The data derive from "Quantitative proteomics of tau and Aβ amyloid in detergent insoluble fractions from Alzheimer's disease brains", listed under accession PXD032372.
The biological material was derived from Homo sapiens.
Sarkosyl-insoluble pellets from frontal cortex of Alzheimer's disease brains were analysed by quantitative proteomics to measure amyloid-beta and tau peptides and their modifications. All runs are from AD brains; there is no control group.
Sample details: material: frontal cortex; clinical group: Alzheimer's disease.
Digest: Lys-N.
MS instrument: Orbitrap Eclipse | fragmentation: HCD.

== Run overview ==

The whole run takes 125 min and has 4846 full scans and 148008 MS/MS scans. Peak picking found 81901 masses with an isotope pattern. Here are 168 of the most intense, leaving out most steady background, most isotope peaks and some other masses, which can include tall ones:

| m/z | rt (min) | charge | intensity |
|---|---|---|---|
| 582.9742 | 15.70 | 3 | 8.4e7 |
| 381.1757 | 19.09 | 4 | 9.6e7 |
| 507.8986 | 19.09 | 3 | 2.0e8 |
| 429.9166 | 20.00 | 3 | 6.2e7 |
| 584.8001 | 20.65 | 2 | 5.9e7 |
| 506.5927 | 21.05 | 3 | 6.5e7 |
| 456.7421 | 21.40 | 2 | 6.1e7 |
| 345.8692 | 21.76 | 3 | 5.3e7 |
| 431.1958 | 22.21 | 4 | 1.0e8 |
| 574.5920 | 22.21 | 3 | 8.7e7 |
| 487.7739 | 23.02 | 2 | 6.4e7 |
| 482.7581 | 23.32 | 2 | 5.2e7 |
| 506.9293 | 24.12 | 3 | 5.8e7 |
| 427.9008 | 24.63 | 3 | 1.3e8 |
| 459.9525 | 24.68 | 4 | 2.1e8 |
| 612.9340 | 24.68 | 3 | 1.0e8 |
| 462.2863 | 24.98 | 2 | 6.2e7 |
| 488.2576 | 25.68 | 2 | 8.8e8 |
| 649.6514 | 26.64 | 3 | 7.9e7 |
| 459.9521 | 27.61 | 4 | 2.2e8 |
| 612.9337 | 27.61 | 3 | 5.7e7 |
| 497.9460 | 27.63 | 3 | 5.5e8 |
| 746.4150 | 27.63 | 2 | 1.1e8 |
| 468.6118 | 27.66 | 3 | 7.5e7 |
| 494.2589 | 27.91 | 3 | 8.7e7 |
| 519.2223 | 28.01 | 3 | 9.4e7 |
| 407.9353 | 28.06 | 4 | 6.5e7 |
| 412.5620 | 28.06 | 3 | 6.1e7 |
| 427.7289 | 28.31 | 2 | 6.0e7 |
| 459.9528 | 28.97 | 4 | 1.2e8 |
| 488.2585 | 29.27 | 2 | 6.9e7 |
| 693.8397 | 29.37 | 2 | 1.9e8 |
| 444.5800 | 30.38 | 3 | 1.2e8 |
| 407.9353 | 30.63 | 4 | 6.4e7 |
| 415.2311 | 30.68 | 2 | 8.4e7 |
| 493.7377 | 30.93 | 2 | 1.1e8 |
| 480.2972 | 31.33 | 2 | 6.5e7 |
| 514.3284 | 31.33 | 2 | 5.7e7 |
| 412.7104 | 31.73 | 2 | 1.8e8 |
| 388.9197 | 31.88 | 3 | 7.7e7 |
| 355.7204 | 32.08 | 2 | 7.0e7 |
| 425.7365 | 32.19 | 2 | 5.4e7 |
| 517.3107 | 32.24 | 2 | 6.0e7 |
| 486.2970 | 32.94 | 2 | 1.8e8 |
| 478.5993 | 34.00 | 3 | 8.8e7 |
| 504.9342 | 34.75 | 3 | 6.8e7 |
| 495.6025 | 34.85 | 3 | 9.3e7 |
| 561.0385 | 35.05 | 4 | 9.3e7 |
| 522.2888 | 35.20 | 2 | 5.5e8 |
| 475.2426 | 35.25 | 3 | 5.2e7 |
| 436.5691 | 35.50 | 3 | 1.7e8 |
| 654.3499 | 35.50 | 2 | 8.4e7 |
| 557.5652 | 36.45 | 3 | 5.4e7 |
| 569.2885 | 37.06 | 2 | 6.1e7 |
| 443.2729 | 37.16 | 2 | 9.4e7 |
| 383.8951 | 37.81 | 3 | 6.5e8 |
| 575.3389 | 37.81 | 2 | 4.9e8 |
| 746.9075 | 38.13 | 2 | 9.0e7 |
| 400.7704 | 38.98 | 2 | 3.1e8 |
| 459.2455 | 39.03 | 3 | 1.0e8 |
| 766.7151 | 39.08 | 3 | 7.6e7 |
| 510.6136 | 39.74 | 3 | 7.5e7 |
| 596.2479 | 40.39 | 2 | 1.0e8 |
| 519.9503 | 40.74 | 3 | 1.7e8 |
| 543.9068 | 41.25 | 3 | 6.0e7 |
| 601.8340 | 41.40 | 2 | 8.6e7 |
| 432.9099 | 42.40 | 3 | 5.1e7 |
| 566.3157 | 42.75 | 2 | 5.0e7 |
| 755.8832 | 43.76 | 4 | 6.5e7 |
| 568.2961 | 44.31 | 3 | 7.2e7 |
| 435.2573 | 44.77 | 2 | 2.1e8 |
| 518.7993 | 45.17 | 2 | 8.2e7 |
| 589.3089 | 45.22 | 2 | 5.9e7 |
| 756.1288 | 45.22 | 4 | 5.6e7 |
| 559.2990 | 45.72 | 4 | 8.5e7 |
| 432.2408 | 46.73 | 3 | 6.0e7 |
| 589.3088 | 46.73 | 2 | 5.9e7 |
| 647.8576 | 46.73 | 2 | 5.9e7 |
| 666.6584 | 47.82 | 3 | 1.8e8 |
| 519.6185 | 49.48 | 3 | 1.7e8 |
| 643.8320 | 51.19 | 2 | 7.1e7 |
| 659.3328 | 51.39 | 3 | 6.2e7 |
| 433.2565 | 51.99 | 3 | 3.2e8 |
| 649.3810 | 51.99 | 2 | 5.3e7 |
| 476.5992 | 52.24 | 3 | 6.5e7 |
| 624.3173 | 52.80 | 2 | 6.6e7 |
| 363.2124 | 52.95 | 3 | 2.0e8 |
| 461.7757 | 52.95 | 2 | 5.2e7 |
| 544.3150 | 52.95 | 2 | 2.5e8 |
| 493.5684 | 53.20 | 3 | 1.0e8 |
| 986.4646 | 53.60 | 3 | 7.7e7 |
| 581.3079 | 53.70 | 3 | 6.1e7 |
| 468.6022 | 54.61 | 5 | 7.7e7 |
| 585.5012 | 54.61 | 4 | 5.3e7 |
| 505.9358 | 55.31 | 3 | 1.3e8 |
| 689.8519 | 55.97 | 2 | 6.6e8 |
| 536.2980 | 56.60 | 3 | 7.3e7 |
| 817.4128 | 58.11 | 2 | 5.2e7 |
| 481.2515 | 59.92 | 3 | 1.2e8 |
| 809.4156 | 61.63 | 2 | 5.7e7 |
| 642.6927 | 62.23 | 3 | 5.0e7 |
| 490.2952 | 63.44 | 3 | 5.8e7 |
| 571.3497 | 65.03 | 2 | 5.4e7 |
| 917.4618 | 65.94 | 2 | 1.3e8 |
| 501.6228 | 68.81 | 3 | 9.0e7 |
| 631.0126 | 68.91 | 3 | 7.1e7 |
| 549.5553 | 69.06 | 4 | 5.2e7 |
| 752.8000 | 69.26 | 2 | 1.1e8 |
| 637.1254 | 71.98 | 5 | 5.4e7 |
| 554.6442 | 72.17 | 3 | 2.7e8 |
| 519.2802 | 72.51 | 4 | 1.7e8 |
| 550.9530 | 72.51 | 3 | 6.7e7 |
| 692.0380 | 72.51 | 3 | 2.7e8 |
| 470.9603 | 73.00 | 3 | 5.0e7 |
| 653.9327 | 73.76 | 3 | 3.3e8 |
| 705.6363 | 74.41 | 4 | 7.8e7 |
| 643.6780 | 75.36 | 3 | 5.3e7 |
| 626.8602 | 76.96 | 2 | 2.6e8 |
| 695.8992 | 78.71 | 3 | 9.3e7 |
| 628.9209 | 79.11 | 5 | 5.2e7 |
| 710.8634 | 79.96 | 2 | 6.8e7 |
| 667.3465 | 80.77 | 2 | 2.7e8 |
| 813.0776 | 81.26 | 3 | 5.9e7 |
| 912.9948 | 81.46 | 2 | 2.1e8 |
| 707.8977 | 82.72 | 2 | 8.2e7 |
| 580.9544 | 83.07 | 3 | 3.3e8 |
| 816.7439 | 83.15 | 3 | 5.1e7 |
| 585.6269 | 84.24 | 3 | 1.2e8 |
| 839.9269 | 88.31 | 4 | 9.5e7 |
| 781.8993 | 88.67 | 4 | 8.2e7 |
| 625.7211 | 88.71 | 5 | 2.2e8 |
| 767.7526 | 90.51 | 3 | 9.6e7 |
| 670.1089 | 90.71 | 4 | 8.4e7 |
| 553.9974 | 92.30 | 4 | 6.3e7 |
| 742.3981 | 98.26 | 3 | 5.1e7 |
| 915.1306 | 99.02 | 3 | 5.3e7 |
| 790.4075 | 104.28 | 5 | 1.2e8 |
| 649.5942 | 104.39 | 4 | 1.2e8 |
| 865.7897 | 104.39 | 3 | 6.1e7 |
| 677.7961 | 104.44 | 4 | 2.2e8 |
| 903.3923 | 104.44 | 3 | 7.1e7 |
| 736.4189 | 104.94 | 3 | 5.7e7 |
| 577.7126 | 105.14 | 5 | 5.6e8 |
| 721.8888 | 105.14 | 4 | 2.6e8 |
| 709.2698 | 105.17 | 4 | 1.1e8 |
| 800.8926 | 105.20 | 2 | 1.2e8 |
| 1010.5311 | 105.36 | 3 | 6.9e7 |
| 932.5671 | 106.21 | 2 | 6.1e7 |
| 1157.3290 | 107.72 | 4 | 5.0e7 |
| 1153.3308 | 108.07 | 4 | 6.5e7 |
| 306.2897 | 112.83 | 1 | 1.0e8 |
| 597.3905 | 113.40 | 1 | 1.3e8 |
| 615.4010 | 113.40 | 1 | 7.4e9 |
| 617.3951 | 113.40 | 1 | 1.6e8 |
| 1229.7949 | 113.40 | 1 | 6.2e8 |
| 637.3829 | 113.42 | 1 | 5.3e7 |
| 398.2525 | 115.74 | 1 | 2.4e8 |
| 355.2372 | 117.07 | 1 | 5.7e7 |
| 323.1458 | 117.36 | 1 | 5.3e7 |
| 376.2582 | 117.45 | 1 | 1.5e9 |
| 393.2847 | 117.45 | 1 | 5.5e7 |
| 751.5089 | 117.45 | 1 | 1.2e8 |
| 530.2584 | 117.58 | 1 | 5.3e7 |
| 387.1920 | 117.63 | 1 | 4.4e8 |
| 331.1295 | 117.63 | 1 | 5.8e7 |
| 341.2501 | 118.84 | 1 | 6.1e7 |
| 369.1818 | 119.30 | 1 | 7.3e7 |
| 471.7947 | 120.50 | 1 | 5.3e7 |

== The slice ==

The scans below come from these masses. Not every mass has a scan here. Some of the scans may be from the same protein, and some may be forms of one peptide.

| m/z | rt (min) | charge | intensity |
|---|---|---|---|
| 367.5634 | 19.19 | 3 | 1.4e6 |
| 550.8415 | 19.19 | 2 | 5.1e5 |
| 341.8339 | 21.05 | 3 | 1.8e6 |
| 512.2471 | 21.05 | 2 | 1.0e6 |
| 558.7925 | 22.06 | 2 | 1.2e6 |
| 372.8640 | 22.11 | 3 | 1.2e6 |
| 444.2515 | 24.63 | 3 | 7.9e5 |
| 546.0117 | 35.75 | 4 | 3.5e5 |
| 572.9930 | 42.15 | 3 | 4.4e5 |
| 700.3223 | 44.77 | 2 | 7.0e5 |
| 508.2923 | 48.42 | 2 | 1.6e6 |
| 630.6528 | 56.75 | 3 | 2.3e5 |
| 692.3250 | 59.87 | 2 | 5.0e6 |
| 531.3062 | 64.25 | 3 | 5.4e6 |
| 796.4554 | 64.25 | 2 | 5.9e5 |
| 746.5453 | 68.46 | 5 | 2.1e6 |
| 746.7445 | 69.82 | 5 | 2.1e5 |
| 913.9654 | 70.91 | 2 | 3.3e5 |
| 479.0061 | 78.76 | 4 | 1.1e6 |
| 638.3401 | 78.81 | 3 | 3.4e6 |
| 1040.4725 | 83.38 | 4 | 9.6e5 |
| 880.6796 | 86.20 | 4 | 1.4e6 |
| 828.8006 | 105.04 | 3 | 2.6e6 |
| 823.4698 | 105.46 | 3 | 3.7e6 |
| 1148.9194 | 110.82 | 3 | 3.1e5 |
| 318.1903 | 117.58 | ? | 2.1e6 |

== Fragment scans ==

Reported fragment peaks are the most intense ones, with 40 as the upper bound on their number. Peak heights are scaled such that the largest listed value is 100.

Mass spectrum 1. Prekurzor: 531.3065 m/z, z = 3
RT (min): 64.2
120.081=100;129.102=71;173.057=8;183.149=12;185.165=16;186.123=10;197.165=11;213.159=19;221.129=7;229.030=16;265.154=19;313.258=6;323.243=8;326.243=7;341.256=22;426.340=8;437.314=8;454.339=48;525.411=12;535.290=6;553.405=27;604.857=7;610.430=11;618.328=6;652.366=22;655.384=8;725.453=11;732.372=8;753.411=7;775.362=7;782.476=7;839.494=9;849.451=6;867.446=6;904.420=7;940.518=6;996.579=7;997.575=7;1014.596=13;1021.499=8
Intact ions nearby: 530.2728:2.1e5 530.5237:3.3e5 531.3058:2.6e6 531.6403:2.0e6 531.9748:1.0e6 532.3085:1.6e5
Best candidate: KLVLVGDGGTGKTTFV [almost certain, 99%]
Source protein: GTP-binding nuclear protein Ran (RAN, P62826)
Annotated peaks: {"immonium F": 120.081, "b4": 454.339, "b5": 553.405, "b3": 341.256, "y6": 652.366, "y2": 265.154, "int LV": 213.159, "int LV-CO": 185.165, "a5": 525.411, "b7": 725.453, "b6": 610.430, "int GK": 186.123, "b9": 839.494, "a4": 426.340, "b3-H2O": 323.243, "int GD": 173.057, "b4-NH3": 437.314, "y11-H2O": 1021.499, "b14-H2O^2+": 655.384, "b11": 997.575, "int LVL": 326.243, "y7": 753.411, "b8": 782.476, "b13-H2O^2+": 604.857, "a3": 313.258, "y9-H2O": 849.451, "y9": 867.446}

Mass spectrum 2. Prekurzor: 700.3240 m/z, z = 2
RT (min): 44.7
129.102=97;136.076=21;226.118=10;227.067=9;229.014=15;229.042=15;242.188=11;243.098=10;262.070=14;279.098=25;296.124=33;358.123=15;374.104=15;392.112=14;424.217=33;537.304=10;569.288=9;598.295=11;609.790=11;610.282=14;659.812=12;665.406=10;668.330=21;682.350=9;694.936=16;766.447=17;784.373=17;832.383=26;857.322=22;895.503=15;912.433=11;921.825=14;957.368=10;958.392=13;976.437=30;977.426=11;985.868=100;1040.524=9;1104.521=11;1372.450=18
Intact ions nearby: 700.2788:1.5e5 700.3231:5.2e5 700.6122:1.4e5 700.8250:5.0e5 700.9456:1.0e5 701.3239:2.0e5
Best candidate: [+42.0106]-AEDM[+15.9949]ETKIKNY [almost certain, 99%]
Source protein: Cytochrome c oxidase subunit 6B1 (COX6B1, P14854)
Annotated peaks: {"y3": 424.217, "y2": 296.124, "b8": 976.437, "y2-NH3": 279.098, "precursor-CH4SO^2+": 668.330, "immonium Y": 136.076, "y6": 766.447, "b3": 358.123, "int EDM[+15.9949]-H2O": 374.104, "y7": 895.503, "int EDM[+15.9949]": 392.112, "b10^2+": 609.790, "b8-CH4SO": 912.433, "b9": 1104.521, "b2": 243.098, "y5": 665.406, "y4": 537.304, "b9-CH4SO": 1040.524}

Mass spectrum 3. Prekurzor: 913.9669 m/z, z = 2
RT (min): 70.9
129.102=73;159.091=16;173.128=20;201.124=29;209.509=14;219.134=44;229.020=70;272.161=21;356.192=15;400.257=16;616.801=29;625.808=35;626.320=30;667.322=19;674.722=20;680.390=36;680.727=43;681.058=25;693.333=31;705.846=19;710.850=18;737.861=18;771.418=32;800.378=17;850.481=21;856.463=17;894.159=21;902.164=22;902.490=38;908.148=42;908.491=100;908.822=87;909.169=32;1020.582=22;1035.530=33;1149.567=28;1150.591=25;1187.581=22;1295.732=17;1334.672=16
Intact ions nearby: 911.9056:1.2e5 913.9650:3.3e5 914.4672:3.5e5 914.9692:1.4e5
Best candidate: KTVAGGAWTYNTTSAVTV [highly likely, 90%]
Source protein: Large ribosomal subunit protein eL43 (RPL37A, P61513)
Annotated peaks: {"y2": 219.134, "b12^2+": 625.808, "b10": 1035.530, "b8": 771.418, "y2-H2O": 201.124, "b12-H2O^2+": 616.801, "b11": 1149.567, "int TVA": 272.161, "b14-H2O^2+": 710.850, "immonium W": 159.091, "b4": 400.257}

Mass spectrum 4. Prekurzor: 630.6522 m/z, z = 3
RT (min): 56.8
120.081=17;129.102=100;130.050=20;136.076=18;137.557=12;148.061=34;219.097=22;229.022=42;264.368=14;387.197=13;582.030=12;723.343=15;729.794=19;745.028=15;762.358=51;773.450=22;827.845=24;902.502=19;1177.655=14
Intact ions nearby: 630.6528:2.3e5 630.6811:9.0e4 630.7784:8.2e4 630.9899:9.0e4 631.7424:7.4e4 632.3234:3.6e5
Best candidate: KTSAGTTDPEEATRLLAE [highly likely, 90%]
Source protein: Ensconsin (MAP7, Q14244)
Annotated peaks: {"b8": 762.358, "y1": 148.061, "y2": 219.097, "y7": 773.450, "y1-H2O": 130.050, "y8": 902.502, "b14^2+": 723.343}

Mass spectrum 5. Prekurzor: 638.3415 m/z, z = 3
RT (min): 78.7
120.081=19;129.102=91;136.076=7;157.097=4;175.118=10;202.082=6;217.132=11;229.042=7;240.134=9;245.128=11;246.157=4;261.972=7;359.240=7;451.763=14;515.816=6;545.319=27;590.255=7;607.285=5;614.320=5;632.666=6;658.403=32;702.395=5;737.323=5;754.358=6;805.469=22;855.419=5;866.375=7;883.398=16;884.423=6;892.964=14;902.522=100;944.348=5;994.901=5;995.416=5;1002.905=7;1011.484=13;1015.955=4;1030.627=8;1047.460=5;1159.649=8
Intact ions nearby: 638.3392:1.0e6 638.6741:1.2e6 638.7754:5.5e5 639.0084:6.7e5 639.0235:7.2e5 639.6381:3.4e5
Best candidate: KSNYNFEKPFLWLAR [almost certain, 99%]
Source protein: GTP-binding nuclear protein Ran (RAN, P62826)
Annotated peaks: {"y7": 902.522, "y5": 658.403, "y4": 545.319, "y6": 805.469, "immonium F": 120.081, "b7": 883.398, "y7^2+": 451.763, "y14^2+": 892.964, "b8": 1011.484, "int PF-CO": 217.132, "int PF": 245.128, "y1": 175.118, "y9": 1159.649, "y8": 1030.627, "immonium Y": 136.076, "b7-NH3": 866.375, "b5-NH3": 590.255, "y3": 359.240, "b6": 754.358, "precursor-NH3^3+": 632.666, "y8^2+": 515.816, "int SN": 202.082, "b5": 607.285, "b6-NH3": 737.323, "y2": 246.157}

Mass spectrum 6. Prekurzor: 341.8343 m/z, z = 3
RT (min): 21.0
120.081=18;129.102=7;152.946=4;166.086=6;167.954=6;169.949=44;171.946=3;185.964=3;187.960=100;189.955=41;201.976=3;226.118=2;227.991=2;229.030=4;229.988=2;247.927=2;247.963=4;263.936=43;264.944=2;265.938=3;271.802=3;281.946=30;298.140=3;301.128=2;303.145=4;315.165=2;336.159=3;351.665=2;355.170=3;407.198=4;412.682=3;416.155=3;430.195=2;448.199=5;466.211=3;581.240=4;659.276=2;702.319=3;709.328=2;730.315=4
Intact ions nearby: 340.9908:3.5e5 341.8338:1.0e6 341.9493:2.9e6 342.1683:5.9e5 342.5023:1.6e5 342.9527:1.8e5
Best candidate: KADKDYHF [highly likely, 90%]
Source protein: Nucleophosmin (NPM1, P06748)
Annotated peaks: {"immonium F": 120.081, "y1": 166.086, "y7^2+": 448.199, "y2": 303.145, "y4": 581.240, "precursor-NH3^3+": 336.159, "y5^2+": 355.170, "b3-NH3": 298.140, "y3": 466.211, "y6^2+": 412.682, "b3": 315.165, "y5": 709.328}

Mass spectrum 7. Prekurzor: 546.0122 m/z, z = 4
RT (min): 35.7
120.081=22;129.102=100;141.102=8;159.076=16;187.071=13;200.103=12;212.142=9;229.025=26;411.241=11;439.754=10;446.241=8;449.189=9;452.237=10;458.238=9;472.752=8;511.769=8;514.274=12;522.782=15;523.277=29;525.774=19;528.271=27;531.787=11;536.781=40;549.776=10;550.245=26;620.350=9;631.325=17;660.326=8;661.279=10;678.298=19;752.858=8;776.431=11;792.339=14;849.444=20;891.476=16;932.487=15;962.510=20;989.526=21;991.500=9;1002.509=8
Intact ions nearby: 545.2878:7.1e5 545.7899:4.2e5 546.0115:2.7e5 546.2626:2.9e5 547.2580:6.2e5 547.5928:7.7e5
Best candidate: KTAPFDSRFPNQNQTRNC[+57.0215] [highly likely, 90%]
Source protein: Cytochrome c oxidase subunit 6B1 (COX6B1, P14854)
Annotated peaks: {"y4": 550.245, "immonium F": 120.081, "b9^2+": 525.774, "y5": 678.298, "b11^2+": 631.325, "y6": 792.339, "b8^2+": 452.237, "y5-NH3": 661.279, "b2-H2O": 212.142, "y3": 449.189, "b6": 660.326}

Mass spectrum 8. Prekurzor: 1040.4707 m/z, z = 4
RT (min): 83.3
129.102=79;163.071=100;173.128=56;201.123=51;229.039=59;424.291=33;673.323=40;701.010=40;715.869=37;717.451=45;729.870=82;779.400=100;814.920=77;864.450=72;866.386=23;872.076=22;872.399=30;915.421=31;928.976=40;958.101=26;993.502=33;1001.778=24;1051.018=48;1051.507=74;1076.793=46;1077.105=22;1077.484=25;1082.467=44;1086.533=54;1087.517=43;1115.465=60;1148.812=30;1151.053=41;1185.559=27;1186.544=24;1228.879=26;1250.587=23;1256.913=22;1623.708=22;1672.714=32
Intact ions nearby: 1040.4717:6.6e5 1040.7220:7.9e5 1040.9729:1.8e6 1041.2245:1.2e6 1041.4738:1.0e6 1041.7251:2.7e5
Best candidate: KC[+57.0215]GSGPVHISGQHLVAVEEDAES[+79.9663]EDEEEEDVKLLSISG [more likely than not, 75%] / another sequence or form [less likely, 25%]
Source protein: Nucleophosmin (NPM1, P06748), if the peptide is right
Annotated peaks: {"y2": 163.071, "b15^2+": 779.400, "b14^2+": 729.870, "b16^2+": 814.920, "b17^2+": 864.450, "int IS-CO": 173.128, "b21^2+": 1086.533, "int IS": 201.123, "b20^2+": 1051.018, "b29^3+": 1076.793, "y7": 717.451, "b22^2+": 1151.053, "b13^2+": 673.323, "b20^3+": 701.010, "b18^2+": 928.976, "b19^2+": 993.502, "b31-H3PO4^2+": 1672.714, "b23-H3PO4^2+": 1185.559, "b24^3+": 866.386}

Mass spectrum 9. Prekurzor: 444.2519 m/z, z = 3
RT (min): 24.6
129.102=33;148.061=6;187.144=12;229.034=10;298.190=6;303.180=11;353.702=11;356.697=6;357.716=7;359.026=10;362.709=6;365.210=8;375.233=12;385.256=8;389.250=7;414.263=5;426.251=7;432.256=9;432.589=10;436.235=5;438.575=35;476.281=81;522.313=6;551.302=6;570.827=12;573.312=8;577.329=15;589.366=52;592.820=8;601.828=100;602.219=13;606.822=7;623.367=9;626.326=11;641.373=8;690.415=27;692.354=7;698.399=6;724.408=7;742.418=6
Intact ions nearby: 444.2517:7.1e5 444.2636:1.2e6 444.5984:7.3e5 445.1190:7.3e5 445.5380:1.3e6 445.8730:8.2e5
Best candidate: KGSRPIDTSRLT [almost certain, 99%]
Source protein: Eukaryotic translation initiation factor 4 gamma 1 (EIF4G1, Q04637)
Annotated peaks: {"y11^2+": 601.828, "y4": 476.281, "precursor-NH3^3+": 438.575, "y5": 577.329, "y11-H2O^2+": 592.820, "y10^2+": 573.312, "y6": 692.354, "y3": 389.250}
Another precursor seems to contribute: KRAPSTTLTLRS/3 at m/z 444.26, with y3 375.233, y5 589.366, b6 641.373, y6 690.415, b7 742.418

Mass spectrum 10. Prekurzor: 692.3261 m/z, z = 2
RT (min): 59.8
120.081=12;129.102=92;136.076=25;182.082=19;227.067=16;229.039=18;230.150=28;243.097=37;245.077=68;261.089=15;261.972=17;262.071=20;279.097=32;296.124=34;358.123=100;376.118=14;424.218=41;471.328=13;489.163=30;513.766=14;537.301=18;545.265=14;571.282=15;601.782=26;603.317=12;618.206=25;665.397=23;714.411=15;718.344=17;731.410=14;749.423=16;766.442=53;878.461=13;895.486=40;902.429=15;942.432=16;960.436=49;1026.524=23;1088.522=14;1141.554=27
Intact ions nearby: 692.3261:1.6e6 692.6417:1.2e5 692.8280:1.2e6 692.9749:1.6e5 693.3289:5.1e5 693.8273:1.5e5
Compared with scan 2, the neutral mass is about 16.00 Da lighter. Shared peaks include that scan's b2, b3, y2, y3, y4, y5, y6 and y7. Shifted by that mass, divided by the ion's charge: scan 2's b8 to 960.436, b9 to 1088.522, b10^2+ to 601.782.
Best candidate: [+42.0106]-AEDMETKIKNY [almost certain, 99%]
Source protein: Cytochrome c oxidase subunit 6B1 (COX6B1, P14854)
Annotated peaks: {"b3": 358.123, "int ED": 245.077, "y6": 766.442, "b8": 960.436, "y3": 424.218, "y7": 895.486, "b2": 243.097, "y2": 296.124, "y2-NH3": 279.097, "b4": 489.163, "int TK": 230.150, "y9": 1141.554, "b10^2+": 601.782, "b5": 618.206, "immonium Y": 136.076, "y8": 1026.524, "y5": 665.397, "y1": 182.082, "y4": 537.301, "int ED-H2O": 227.067, "b8-H2O": 942.432, "y6-NH3": 749.423, "int ME": 261.089, "y9^2+": 571.282, "int EDM": 376.118, "y8^2+": 513.766, "b9": 1088.522, "y7-NH3": 878.461, "int TKIK": 471.328}

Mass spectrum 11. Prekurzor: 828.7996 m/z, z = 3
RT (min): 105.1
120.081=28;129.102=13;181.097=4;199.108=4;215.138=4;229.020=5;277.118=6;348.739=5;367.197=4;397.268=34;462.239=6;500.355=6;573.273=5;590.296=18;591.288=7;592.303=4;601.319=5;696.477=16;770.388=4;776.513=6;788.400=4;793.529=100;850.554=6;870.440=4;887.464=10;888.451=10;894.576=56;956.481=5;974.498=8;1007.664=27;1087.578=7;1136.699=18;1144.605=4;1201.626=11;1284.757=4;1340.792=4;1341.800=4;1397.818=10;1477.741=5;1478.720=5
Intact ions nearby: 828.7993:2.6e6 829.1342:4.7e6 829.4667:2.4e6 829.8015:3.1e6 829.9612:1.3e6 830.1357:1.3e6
Best candidate: KM[+15.9949]SVQPTVSLGGFEITPPVVLRL [almost certain, 99%]
Source protein: Nucleophosmin (NPM1, P06748)
Annotated peaks: {"y7": 793.529, "y8": 894.576, "y7^2+": 397.268, "immonium F": 120.081, "y9": 1007.664, "y10": 1136.699, "b5": 590.296, "y6": 696.477, "b12": 1201.626, "b8": 887.464, "y13": 1397.818, "b9": 974.498, "b10": 1087.578, "y4": 500.355, "y7-NH3": 776.513, "b4": 462.239, "int FE": 277.118, "b5-NH3": 573.273, "y6^2+": 348.739, "b14": 1477.741, "b12^2+": 601.319, "b9-H2O": 956.481, "int IT": 215.138, "b8-NH3": 870.440, "b11": 1144.605, "y12 isotope": 1341.800, "b7-H2O": 770.388, "y12": 1340.792, "b12-H2O^2+": 592.303, "int PT": 199.108, "int PT-H2O": 181.097, "b7": 788.400}

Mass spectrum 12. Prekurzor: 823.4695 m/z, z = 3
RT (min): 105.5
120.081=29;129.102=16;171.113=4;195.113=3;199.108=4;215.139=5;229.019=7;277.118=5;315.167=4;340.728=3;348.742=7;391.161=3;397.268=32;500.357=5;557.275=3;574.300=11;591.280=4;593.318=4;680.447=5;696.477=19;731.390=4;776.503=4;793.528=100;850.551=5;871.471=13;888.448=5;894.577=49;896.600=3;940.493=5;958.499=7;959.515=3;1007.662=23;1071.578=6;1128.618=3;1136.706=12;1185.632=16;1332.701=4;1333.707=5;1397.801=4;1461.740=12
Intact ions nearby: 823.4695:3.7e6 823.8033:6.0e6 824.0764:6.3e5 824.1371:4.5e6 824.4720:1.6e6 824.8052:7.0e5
Relative to scan 11, the neutral mass is about 15.99 Da lighter. Recurring here: that scan's y6, y6^2+, y7, y7^2+, y8, y9, y10 and y13. Moved by the same mass: that scan's b5 to 574.300, b8 to 871.471, b9 to 958.499, b10 to 1071.578, b11 to 1128.618.
Best candidate: KMSVQPTVSLGGFEITPPVVLRL [almost certain, 99%]
Source protein: Nucleophosmin (NPM1, P06748)
Annotated peaks: {"y7": 793.528, "y8": 894.577, "y7^2+": 397.268, "immonium F": 120.081, "y9": 1007.662, "y6": 696.477, "b12": 1185.632, "b8": 871.471, "y10": 1136.706, "b14": 1461.740, "b5": 574.300, "b9": 958.499, "y6^2+": 348.742, "b10": 1071.578, "y4": 500.357, "b9-H2O": 940.493, "int FE": 277.118, "b13 isotope": 1333.707, "int IT": 215.139, "y7-NH3": 776.503, "b12^2+": 593.318, "int LG": 171.113, "y13": 1397.801, "b13": 1332.701, "int SVQ": 315.167, "int PT": 199.108, "b11": 1128.618, "int PP": 195.113, "b5-NH3": 557.275, "int GGFE": 391.161}

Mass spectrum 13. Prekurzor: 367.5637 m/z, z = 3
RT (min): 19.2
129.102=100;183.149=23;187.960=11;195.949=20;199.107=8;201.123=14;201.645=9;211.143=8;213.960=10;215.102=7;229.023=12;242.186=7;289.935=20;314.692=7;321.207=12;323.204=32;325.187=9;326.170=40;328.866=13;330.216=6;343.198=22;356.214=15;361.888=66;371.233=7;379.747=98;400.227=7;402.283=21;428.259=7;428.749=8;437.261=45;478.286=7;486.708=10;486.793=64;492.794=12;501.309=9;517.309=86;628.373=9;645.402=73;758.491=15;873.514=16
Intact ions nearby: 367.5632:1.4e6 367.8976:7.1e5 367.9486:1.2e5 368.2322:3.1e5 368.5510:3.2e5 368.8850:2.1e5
Best candidate: KVDIKDRKV [almost certain, 99%]
Source protein: GTP-binding nuclear protein Ran (RAN, P62826)
Annotated peaks: {"y6^2+": 379.747, "y4": 517.309, "y5": 645.402, "precursor-NH3^3+": 361.888, "y8^2+": 486.793, "y7^2+": 437.261, "b3-NH3": 326.170, "y5^2+": 323.204, "b3": 343.198, "y3": 402.283, "y7": 873.514, "y6": 758.491, "y5-NH3": 628.373, "b3-H2O": 325.187, "y3^2+": 201.645, "b2-NH3": 211.143, "y7-NH3^2+": 428.749, "y8-NH3^2+": 478.286, "int IK": 242.186, "int KDR": 400.227, "b7^2+": 428.259, "y5-NH3^2+": 314.692, "int VD": 215.102, "y6-NH3^2+": 371.233}

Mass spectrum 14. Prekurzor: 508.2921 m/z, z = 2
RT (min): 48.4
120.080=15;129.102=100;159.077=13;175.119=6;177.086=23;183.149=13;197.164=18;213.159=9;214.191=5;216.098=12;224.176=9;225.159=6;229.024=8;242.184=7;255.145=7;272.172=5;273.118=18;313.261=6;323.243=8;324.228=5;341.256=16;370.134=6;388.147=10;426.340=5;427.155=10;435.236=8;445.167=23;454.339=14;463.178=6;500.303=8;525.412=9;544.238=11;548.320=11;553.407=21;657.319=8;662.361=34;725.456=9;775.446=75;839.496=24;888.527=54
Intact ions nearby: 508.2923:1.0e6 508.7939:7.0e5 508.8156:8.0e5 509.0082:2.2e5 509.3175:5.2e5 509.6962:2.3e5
Against scan 1, the neutral mass is about 576.33 Da lighter. Shared peaks include scan 1's b3, b4, b5, b7 and b9. Moved by the same mass: scan 1's y7 to 177.086 (y2 here).
Best candidate: KLVLVGDGGTG [almost certain, 99%]
Source protein: GTP-binding nuclear protein Ran (RAN, P62826)
Annotated peaks: {"b9": 839.496, "y2": 177.086, "y6-H2O": 445.167, "b5": 553.407, "y4-H2O": 273.118, "b3": 341.256, "b4": 454.339, "y2-H2O": 159.077, "y3-H2O": 216.098, "y7-H2O": 544.238, "y5-H2O": 388.147, "b7": 725.456, "b2-H2O": 224.176, "a5": 525.412, "b3-H2O": 323.243, "y8-H2O": 657.319, "b2": 242.184, "y6": 463.178, "a3": 313.261, "b2-NH3": 225.159, "b3-NH3": 324.228, "a2": 214.191}
Another precursor seems to contribute: KLLNLYPR/2 at m/z 508.82, with y1 175.119, y2 272.172, y3 435.236, y4 548.320, y5 662.361, y6 775.446, y7 888.527

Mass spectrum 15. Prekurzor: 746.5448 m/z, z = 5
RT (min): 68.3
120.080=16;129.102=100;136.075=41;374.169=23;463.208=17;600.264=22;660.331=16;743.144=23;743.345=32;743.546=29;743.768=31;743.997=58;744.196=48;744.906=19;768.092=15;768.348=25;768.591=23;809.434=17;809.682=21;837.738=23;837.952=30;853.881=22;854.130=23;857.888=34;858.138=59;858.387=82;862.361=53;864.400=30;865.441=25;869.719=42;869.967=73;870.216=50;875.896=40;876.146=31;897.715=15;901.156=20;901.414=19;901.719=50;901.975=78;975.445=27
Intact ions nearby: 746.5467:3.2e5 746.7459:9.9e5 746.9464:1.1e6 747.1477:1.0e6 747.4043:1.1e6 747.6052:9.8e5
Best candidate: KTAPFDSRFPNQNQTRNC[+57.0215]WQNYLDFHRC[+57.0215]Q [highly likely, 90%]
Source protein: Cytochrome c oxidase subunit 6B1 (COX6B1, P14854)
Annotated peaks: {"y6": 862.361, "immonium Y": 136.075, "precursor-NH3^5+ isotope": 743.345, "b21^3+": 864.400, "precursor-NH3^5+ 2nd isotope": 743.546, "y7": 975.445, "y5^2+": 374.169, "precursor-NH3^5+": 743.144, "y4": 600.264, "y3": 463.208, "immonium F": 120.080, "b6": 660.331}

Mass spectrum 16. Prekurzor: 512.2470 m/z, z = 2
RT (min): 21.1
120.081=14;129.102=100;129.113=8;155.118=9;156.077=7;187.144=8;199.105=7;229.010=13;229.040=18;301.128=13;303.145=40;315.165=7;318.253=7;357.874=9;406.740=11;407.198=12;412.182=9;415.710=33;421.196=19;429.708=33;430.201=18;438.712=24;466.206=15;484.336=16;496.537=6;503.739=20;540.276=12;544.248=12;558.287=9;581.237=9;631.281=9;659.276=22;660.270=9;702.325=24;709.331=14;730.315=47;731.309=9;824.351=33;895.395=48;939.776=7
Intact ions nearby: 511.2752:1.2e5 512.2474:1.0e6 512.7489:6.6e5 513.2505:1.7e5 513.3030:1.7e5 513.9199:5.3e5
Same neutral mass as scan 6, at another charge and at about the same time. Recurring here: scan 6's b3, y2, y3, y4 and y5.
Best candidate: KADKDYHF [almost certain, 99%]
Source protein: Nucleophosmin (NPM1, P06748)
Annotated peaks: {"y7": 895.395, "y2": 303.145, "y6": 824.351, "b7^2+": 429.708, "precursor-NH3^2+": 503.739, "b7-NH3^2+": 421.196, "y3": 466.206, "y5": 709.331, "immonium F": 120.081, "b5-H2O": 540.276, "int KDYH": 544.248, "b5": 558.287, "y4": 581.237, "b3": 315.165}

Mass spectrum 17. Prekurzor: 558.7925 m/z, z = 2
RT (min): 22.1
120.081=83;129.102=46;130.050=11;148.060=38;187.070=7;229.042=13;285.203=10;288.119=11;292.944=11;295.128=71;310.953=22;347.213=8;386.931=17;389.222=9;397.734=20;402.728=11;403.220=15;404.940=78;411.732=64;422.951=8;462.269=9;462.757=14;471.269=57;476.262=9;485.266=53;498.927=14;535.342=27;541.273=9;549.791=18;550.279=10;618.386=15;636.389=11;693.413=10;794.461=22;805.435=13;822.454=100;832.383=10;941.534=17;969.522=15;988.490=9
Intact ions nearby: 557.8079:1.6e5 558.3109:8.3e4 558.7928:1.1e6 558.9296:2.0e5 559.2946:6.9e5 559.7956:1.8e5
Best candidate: KRHLTGEFE [almost certain, 99%]
Source protein: GTP-binding nuclear protein Ran (RAN, P62826)
Annotated peaks: {"b7": 822.454, "immonium F": 120.081, "y2": 295.128, "b7^2+": 411.732, "b8^2+": 485.266, "y1": 148.060, "b4": 535.342, "a7": 794.461, "precursor-H2O^2+": 549.791, "a8": 941.534, "b5-H2O": 618.386, "b8": 969.522, "b7-NH3^2+": 403.220, "b7-NH3": 805.435, "b7-H2O^2+": 402.728, "b5": 636.389, "y1-H2O": 130.050, "int TGE": 288.119, "b6": 693.413, "b2": 285.203, "precursor-NH3^2+": 550.279, "y7": 832.383, "b8-H2O^2+": 476.262, "y8": 988.490, "b6^2+": 347.213, "int GE": 187.070}

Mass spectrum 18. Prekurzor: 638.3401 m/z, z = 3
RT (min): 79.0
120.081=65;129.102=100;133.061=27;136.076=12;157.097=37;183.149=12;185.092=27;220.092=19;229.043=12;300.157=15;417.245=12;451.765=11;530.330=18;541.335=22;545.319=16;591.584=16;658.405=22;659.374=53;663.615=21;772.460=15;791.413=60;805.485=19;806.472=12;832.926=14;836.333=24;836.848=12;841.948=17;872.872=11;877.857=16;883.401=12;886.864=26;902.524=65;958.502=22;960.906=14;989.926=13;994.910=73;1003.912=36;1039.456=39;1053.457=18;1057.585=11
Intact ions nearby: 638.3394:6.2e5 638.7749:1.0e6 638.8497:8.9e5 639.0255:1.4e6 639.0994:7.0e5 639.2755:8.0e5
The same precursor as scan 5 and at about the same time. The peaks in common include scan 5's b7, y4, y5, y6, y7 and y7^2+.
Best candidate: KSNYNFEKPFLWLAR [highly likely, 90%]
Source protein: GTP-binding nuclear protein Ran (RAN, P62826)
Annotated peaks: {"y7": 902.524, "immonium F": 120.081, "y5": 658.405, "y6": 805.485, "y4": 545.319, "b7": 883.401, "immonium Y": 136.076, "y7^2+": 451.765}
Another precursor seems to contribute: KADLLLSTQPGREEGSPLELERL/4 at m/z 638.60, with y3 417.245, y4 530.330, b5 541.335, y5 659.374, y6 772.460

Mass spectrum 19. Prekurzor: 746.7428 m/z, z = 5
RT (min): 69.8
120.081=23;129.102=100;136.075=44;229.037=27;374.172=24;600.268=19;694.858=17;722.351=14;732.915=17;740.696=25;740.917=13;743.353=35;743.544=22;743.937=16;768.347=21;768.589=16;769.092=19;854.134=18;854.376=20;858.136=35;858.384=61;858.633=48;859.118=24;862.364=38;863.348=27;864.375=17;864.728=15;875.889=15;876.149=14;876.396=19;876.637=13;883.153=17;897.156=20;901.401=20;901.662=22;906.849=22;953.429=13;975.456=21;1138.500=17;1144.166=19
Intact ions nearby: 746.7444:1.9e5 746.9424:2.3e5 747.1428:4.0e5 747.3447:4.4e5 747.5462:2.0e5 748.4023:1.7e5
Best candidate: KTAPFDSRFPNQNQTRNC[+57.0215]WQN[+0.9840]YLDFHRC[+57.0215]Q [less likely, 10%] / KTAPFDSRFPNQNQTRN[+0.9840]C[+57.0215]WQNYLDFHRC[+57.0215]Q [less likely, 10%] / KTAPFDSRFPNQNQTRNC[+57.0215]WQNYLDFHRC[+57.0215]Q as its M+1 isotope [less likely, 10%] / KTAPFDSRFPNQN[+0.9840]QTRNC[+57.0215]WQNYLDFHRC[+57.0215]Q [less likely, 10%] / another sequence or form [about even, 60%]
Source protein: Cytochrome c oxidase subunit 6B1 (COX6B1, P14854), if the peptide is right
Annotated peaks for the leading candidate: {"immonium Y": 136.075, "y6": 862.364, "b13-H2O^2+": 743.353, "y5^2+": 374.172, "immonium F": 120.081, "y7": 975.456, "y4": 600.268, "y8": 1138.500, "b21^3+": 864.728}

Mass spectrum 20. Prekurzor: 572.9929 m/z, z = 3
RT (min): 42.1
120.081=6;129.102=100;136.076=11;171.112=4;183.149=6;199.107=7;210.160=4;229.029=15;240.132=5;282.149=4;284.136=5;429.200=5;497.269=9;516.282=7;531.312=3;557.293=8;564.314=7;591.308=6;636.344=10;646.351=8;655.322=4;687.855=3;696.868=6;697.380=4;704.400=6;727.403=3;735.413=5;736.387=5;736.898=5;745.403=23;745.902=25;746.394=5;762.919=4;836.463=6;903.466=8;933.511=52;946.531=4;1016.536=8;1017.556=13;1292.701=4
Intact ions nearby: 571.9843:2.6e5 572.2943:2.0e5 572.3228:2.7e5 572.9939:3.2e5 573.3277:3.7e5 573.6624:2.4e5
Best candidate: KVPTTEKPTVTVNFR [almost certain, 99%]
Source protein: Eukaryotic translation initiation factor 4 gamma 1 (EIF4G1, Q04637)
Annotated peaks: {"y8": 933.511, "y13^2+ isotope": 745.902, "y13^2+": 745.403, "y5": 636.344, "y13^3+": 497.269, "y11^2+": 646.351, "int PTTEK": 557.293, "immonium F": 120.081, "y7": 836.463, "y12^2+": 696.868, "y6": 735.413, "int PTTE": 429.200, "b14-H2O^2+": 762.919, "b2-H2O": 210.160, "y9^2+": 531.312}

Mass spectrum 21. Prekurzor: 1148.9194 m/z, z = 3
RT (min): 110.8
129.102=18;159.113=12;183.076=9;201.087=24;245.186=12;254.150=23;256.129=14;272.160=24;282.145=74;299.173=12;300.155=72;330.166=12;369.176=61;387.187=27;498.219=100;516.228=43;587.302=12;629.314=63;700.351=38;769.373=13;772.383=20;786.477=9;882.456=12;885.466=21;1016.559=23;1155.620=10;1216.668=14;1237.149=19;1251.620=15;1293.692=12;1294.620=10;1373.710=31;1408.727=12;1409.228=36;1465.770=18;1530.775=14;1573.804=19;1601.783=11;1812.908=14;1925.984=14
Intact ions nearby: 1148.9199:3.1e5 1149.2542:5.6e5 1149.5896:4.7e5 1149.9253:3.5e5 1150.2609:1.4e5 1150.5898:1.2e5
Best candidate: [+42.0106]-ASVSELAC[+57.0215]IYSALILHDDEVTVTEDKINALI [highly likely, 90%]
Source protein: Large ribosomal subunit protein P1 (RPLP1, P05386)
Annotated peaks: {"b5-H2O": 498.219, "b3-H2O": 282.145, "b3": 300.155, "b6": 629.314, "b4-H2O": 369.176, "b5": 516.228, "b7": 700.351, "y25^2+ isotope": 1409.228, "b4": 387.187, "a3": 272.160, "b2": 201.087, "y9": 1016.559, "y11": 1216.668, "y25^2+": 1408.727, "int INA": 299.173, "int SEL": 330.166, "y2": 245.186, "y7": 786.477, "b2-H2O": 183.076}

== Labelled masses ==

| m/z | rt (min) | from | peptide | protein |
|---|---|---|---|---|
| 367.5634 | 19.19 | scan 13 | KVDIKDRKV | RAN |
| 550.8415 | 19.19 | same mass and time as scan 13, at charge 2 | KVDIKDRKV | RAN |
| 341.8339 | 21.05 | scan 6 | KADKDYHF | NPM1 |
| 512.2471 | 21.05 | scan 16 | KADKDYHF | NPM1 |
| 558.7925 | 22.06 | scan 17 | KRHLTGEFE | RAN |
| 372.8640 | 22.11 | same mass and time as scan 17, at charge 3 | KRHLTGEFE | RAN |
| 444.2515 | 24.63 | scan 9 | KGSRPIDTSRLT | EIF4G1 |
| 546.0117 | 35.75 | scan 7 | KTAPFDSRFPNQNQTRNC[+57.0215] | COX6B1 |
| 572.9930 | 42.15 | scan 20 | KVPTTEKPTVTVNFR | EIF4G1 |
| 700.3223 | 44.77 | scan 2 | [+42.0106]-AEDM[+15.9949]ETKIKNY | COX6B1 |
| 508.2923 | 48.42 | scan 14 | KLVLVGDGGTG | RAN |
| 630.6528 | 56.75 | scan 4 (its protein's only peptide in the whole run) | KTSAGTTDPEEATRLLAE | MAP7 (rests on one peptide) |
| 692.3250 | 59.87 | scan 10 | [+42.0106]-AEDMETKIKNY | COX6B1 |
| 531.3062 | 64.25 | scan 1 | KLVLVGDGGTGKTTFV | RAN |
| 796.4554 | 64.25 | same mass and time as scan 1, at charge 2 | KLVLVGDGGTGKTTFV | RAN |
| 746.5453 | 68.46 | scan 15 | KTAPFDSRFPNQNQTRNC[+57.0215]WQNYLDFHRC[+57.0215]Q | COX6B1 |
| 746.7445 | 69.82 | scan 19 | KTAPFDSRFPNQNQTRNC[+57.0215]WQN[+0.9840]YLDFHRC[+57.0215]Q (only a guess) | COX6B1, if the peptide is right |
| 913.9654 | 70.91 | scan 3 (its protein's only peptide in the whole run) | KTVAGGAWTYNTTSAVTV | RPL37A (rests on one peptide) |
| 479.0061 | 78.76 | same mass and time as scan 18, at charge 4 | KSNYNFEKPFLWLAR | RAN |
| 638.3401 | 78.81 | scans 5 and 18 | KSNYNFEKPFLWLAR | RAN |
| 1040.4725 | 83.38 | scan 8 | KC[+57.0215]GSGPVHISGQHLVAVEEDAES[+79.9663]EDEEEEDVKLLSISG (uncertain) | NPM1, if the peptide is right |
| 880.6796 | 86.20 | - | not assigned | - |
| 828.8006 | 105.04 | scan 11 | KM[+15.9949]SVQPTVSLGGFEITPPVVLRL | NPM1 |
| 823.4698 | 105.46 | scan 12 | KMSVQPTVSLGGFEITPPVVLRL | NPM1 |
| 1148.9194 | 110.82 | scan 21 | [+42.0106]-ASVSELAC[+57.0215]IYSALILHDDEVTVTEDKINALI | RPLP1 |
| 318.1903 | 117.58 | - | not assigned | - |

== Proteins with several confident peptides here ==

- Scans 1, 5, 13, 14, 17 and 18: 5 peptides of GTP-binding nuclear protein Ran (RAN, P62826). These scans cover residues 12-36, 123-131 and 152-166 of its 216 residues.
- Scans 2, 7, 10 and 15: 3 peptides of Cytochrome c oxidase subunit 6B1 (COX6B1, P14854). These scans cover residues 2-41 of its 86 residues. Scan 19 may belong here too.
- Scans 6, 11, 12 and 16: 2 peptides of Nucleophosmin (NPM1, P06748). These scans cover residues 24-31 and 80-102 of its 294 residues. Scan 8 may belong here too.
- Scans 9 and 20: 2 peptides of Eukaryotic translation initiation factor 4 gamma 1 (EIF4G1, Q04637). These scans cover residues 826-840 and 1059-1070 of its 1599 residues.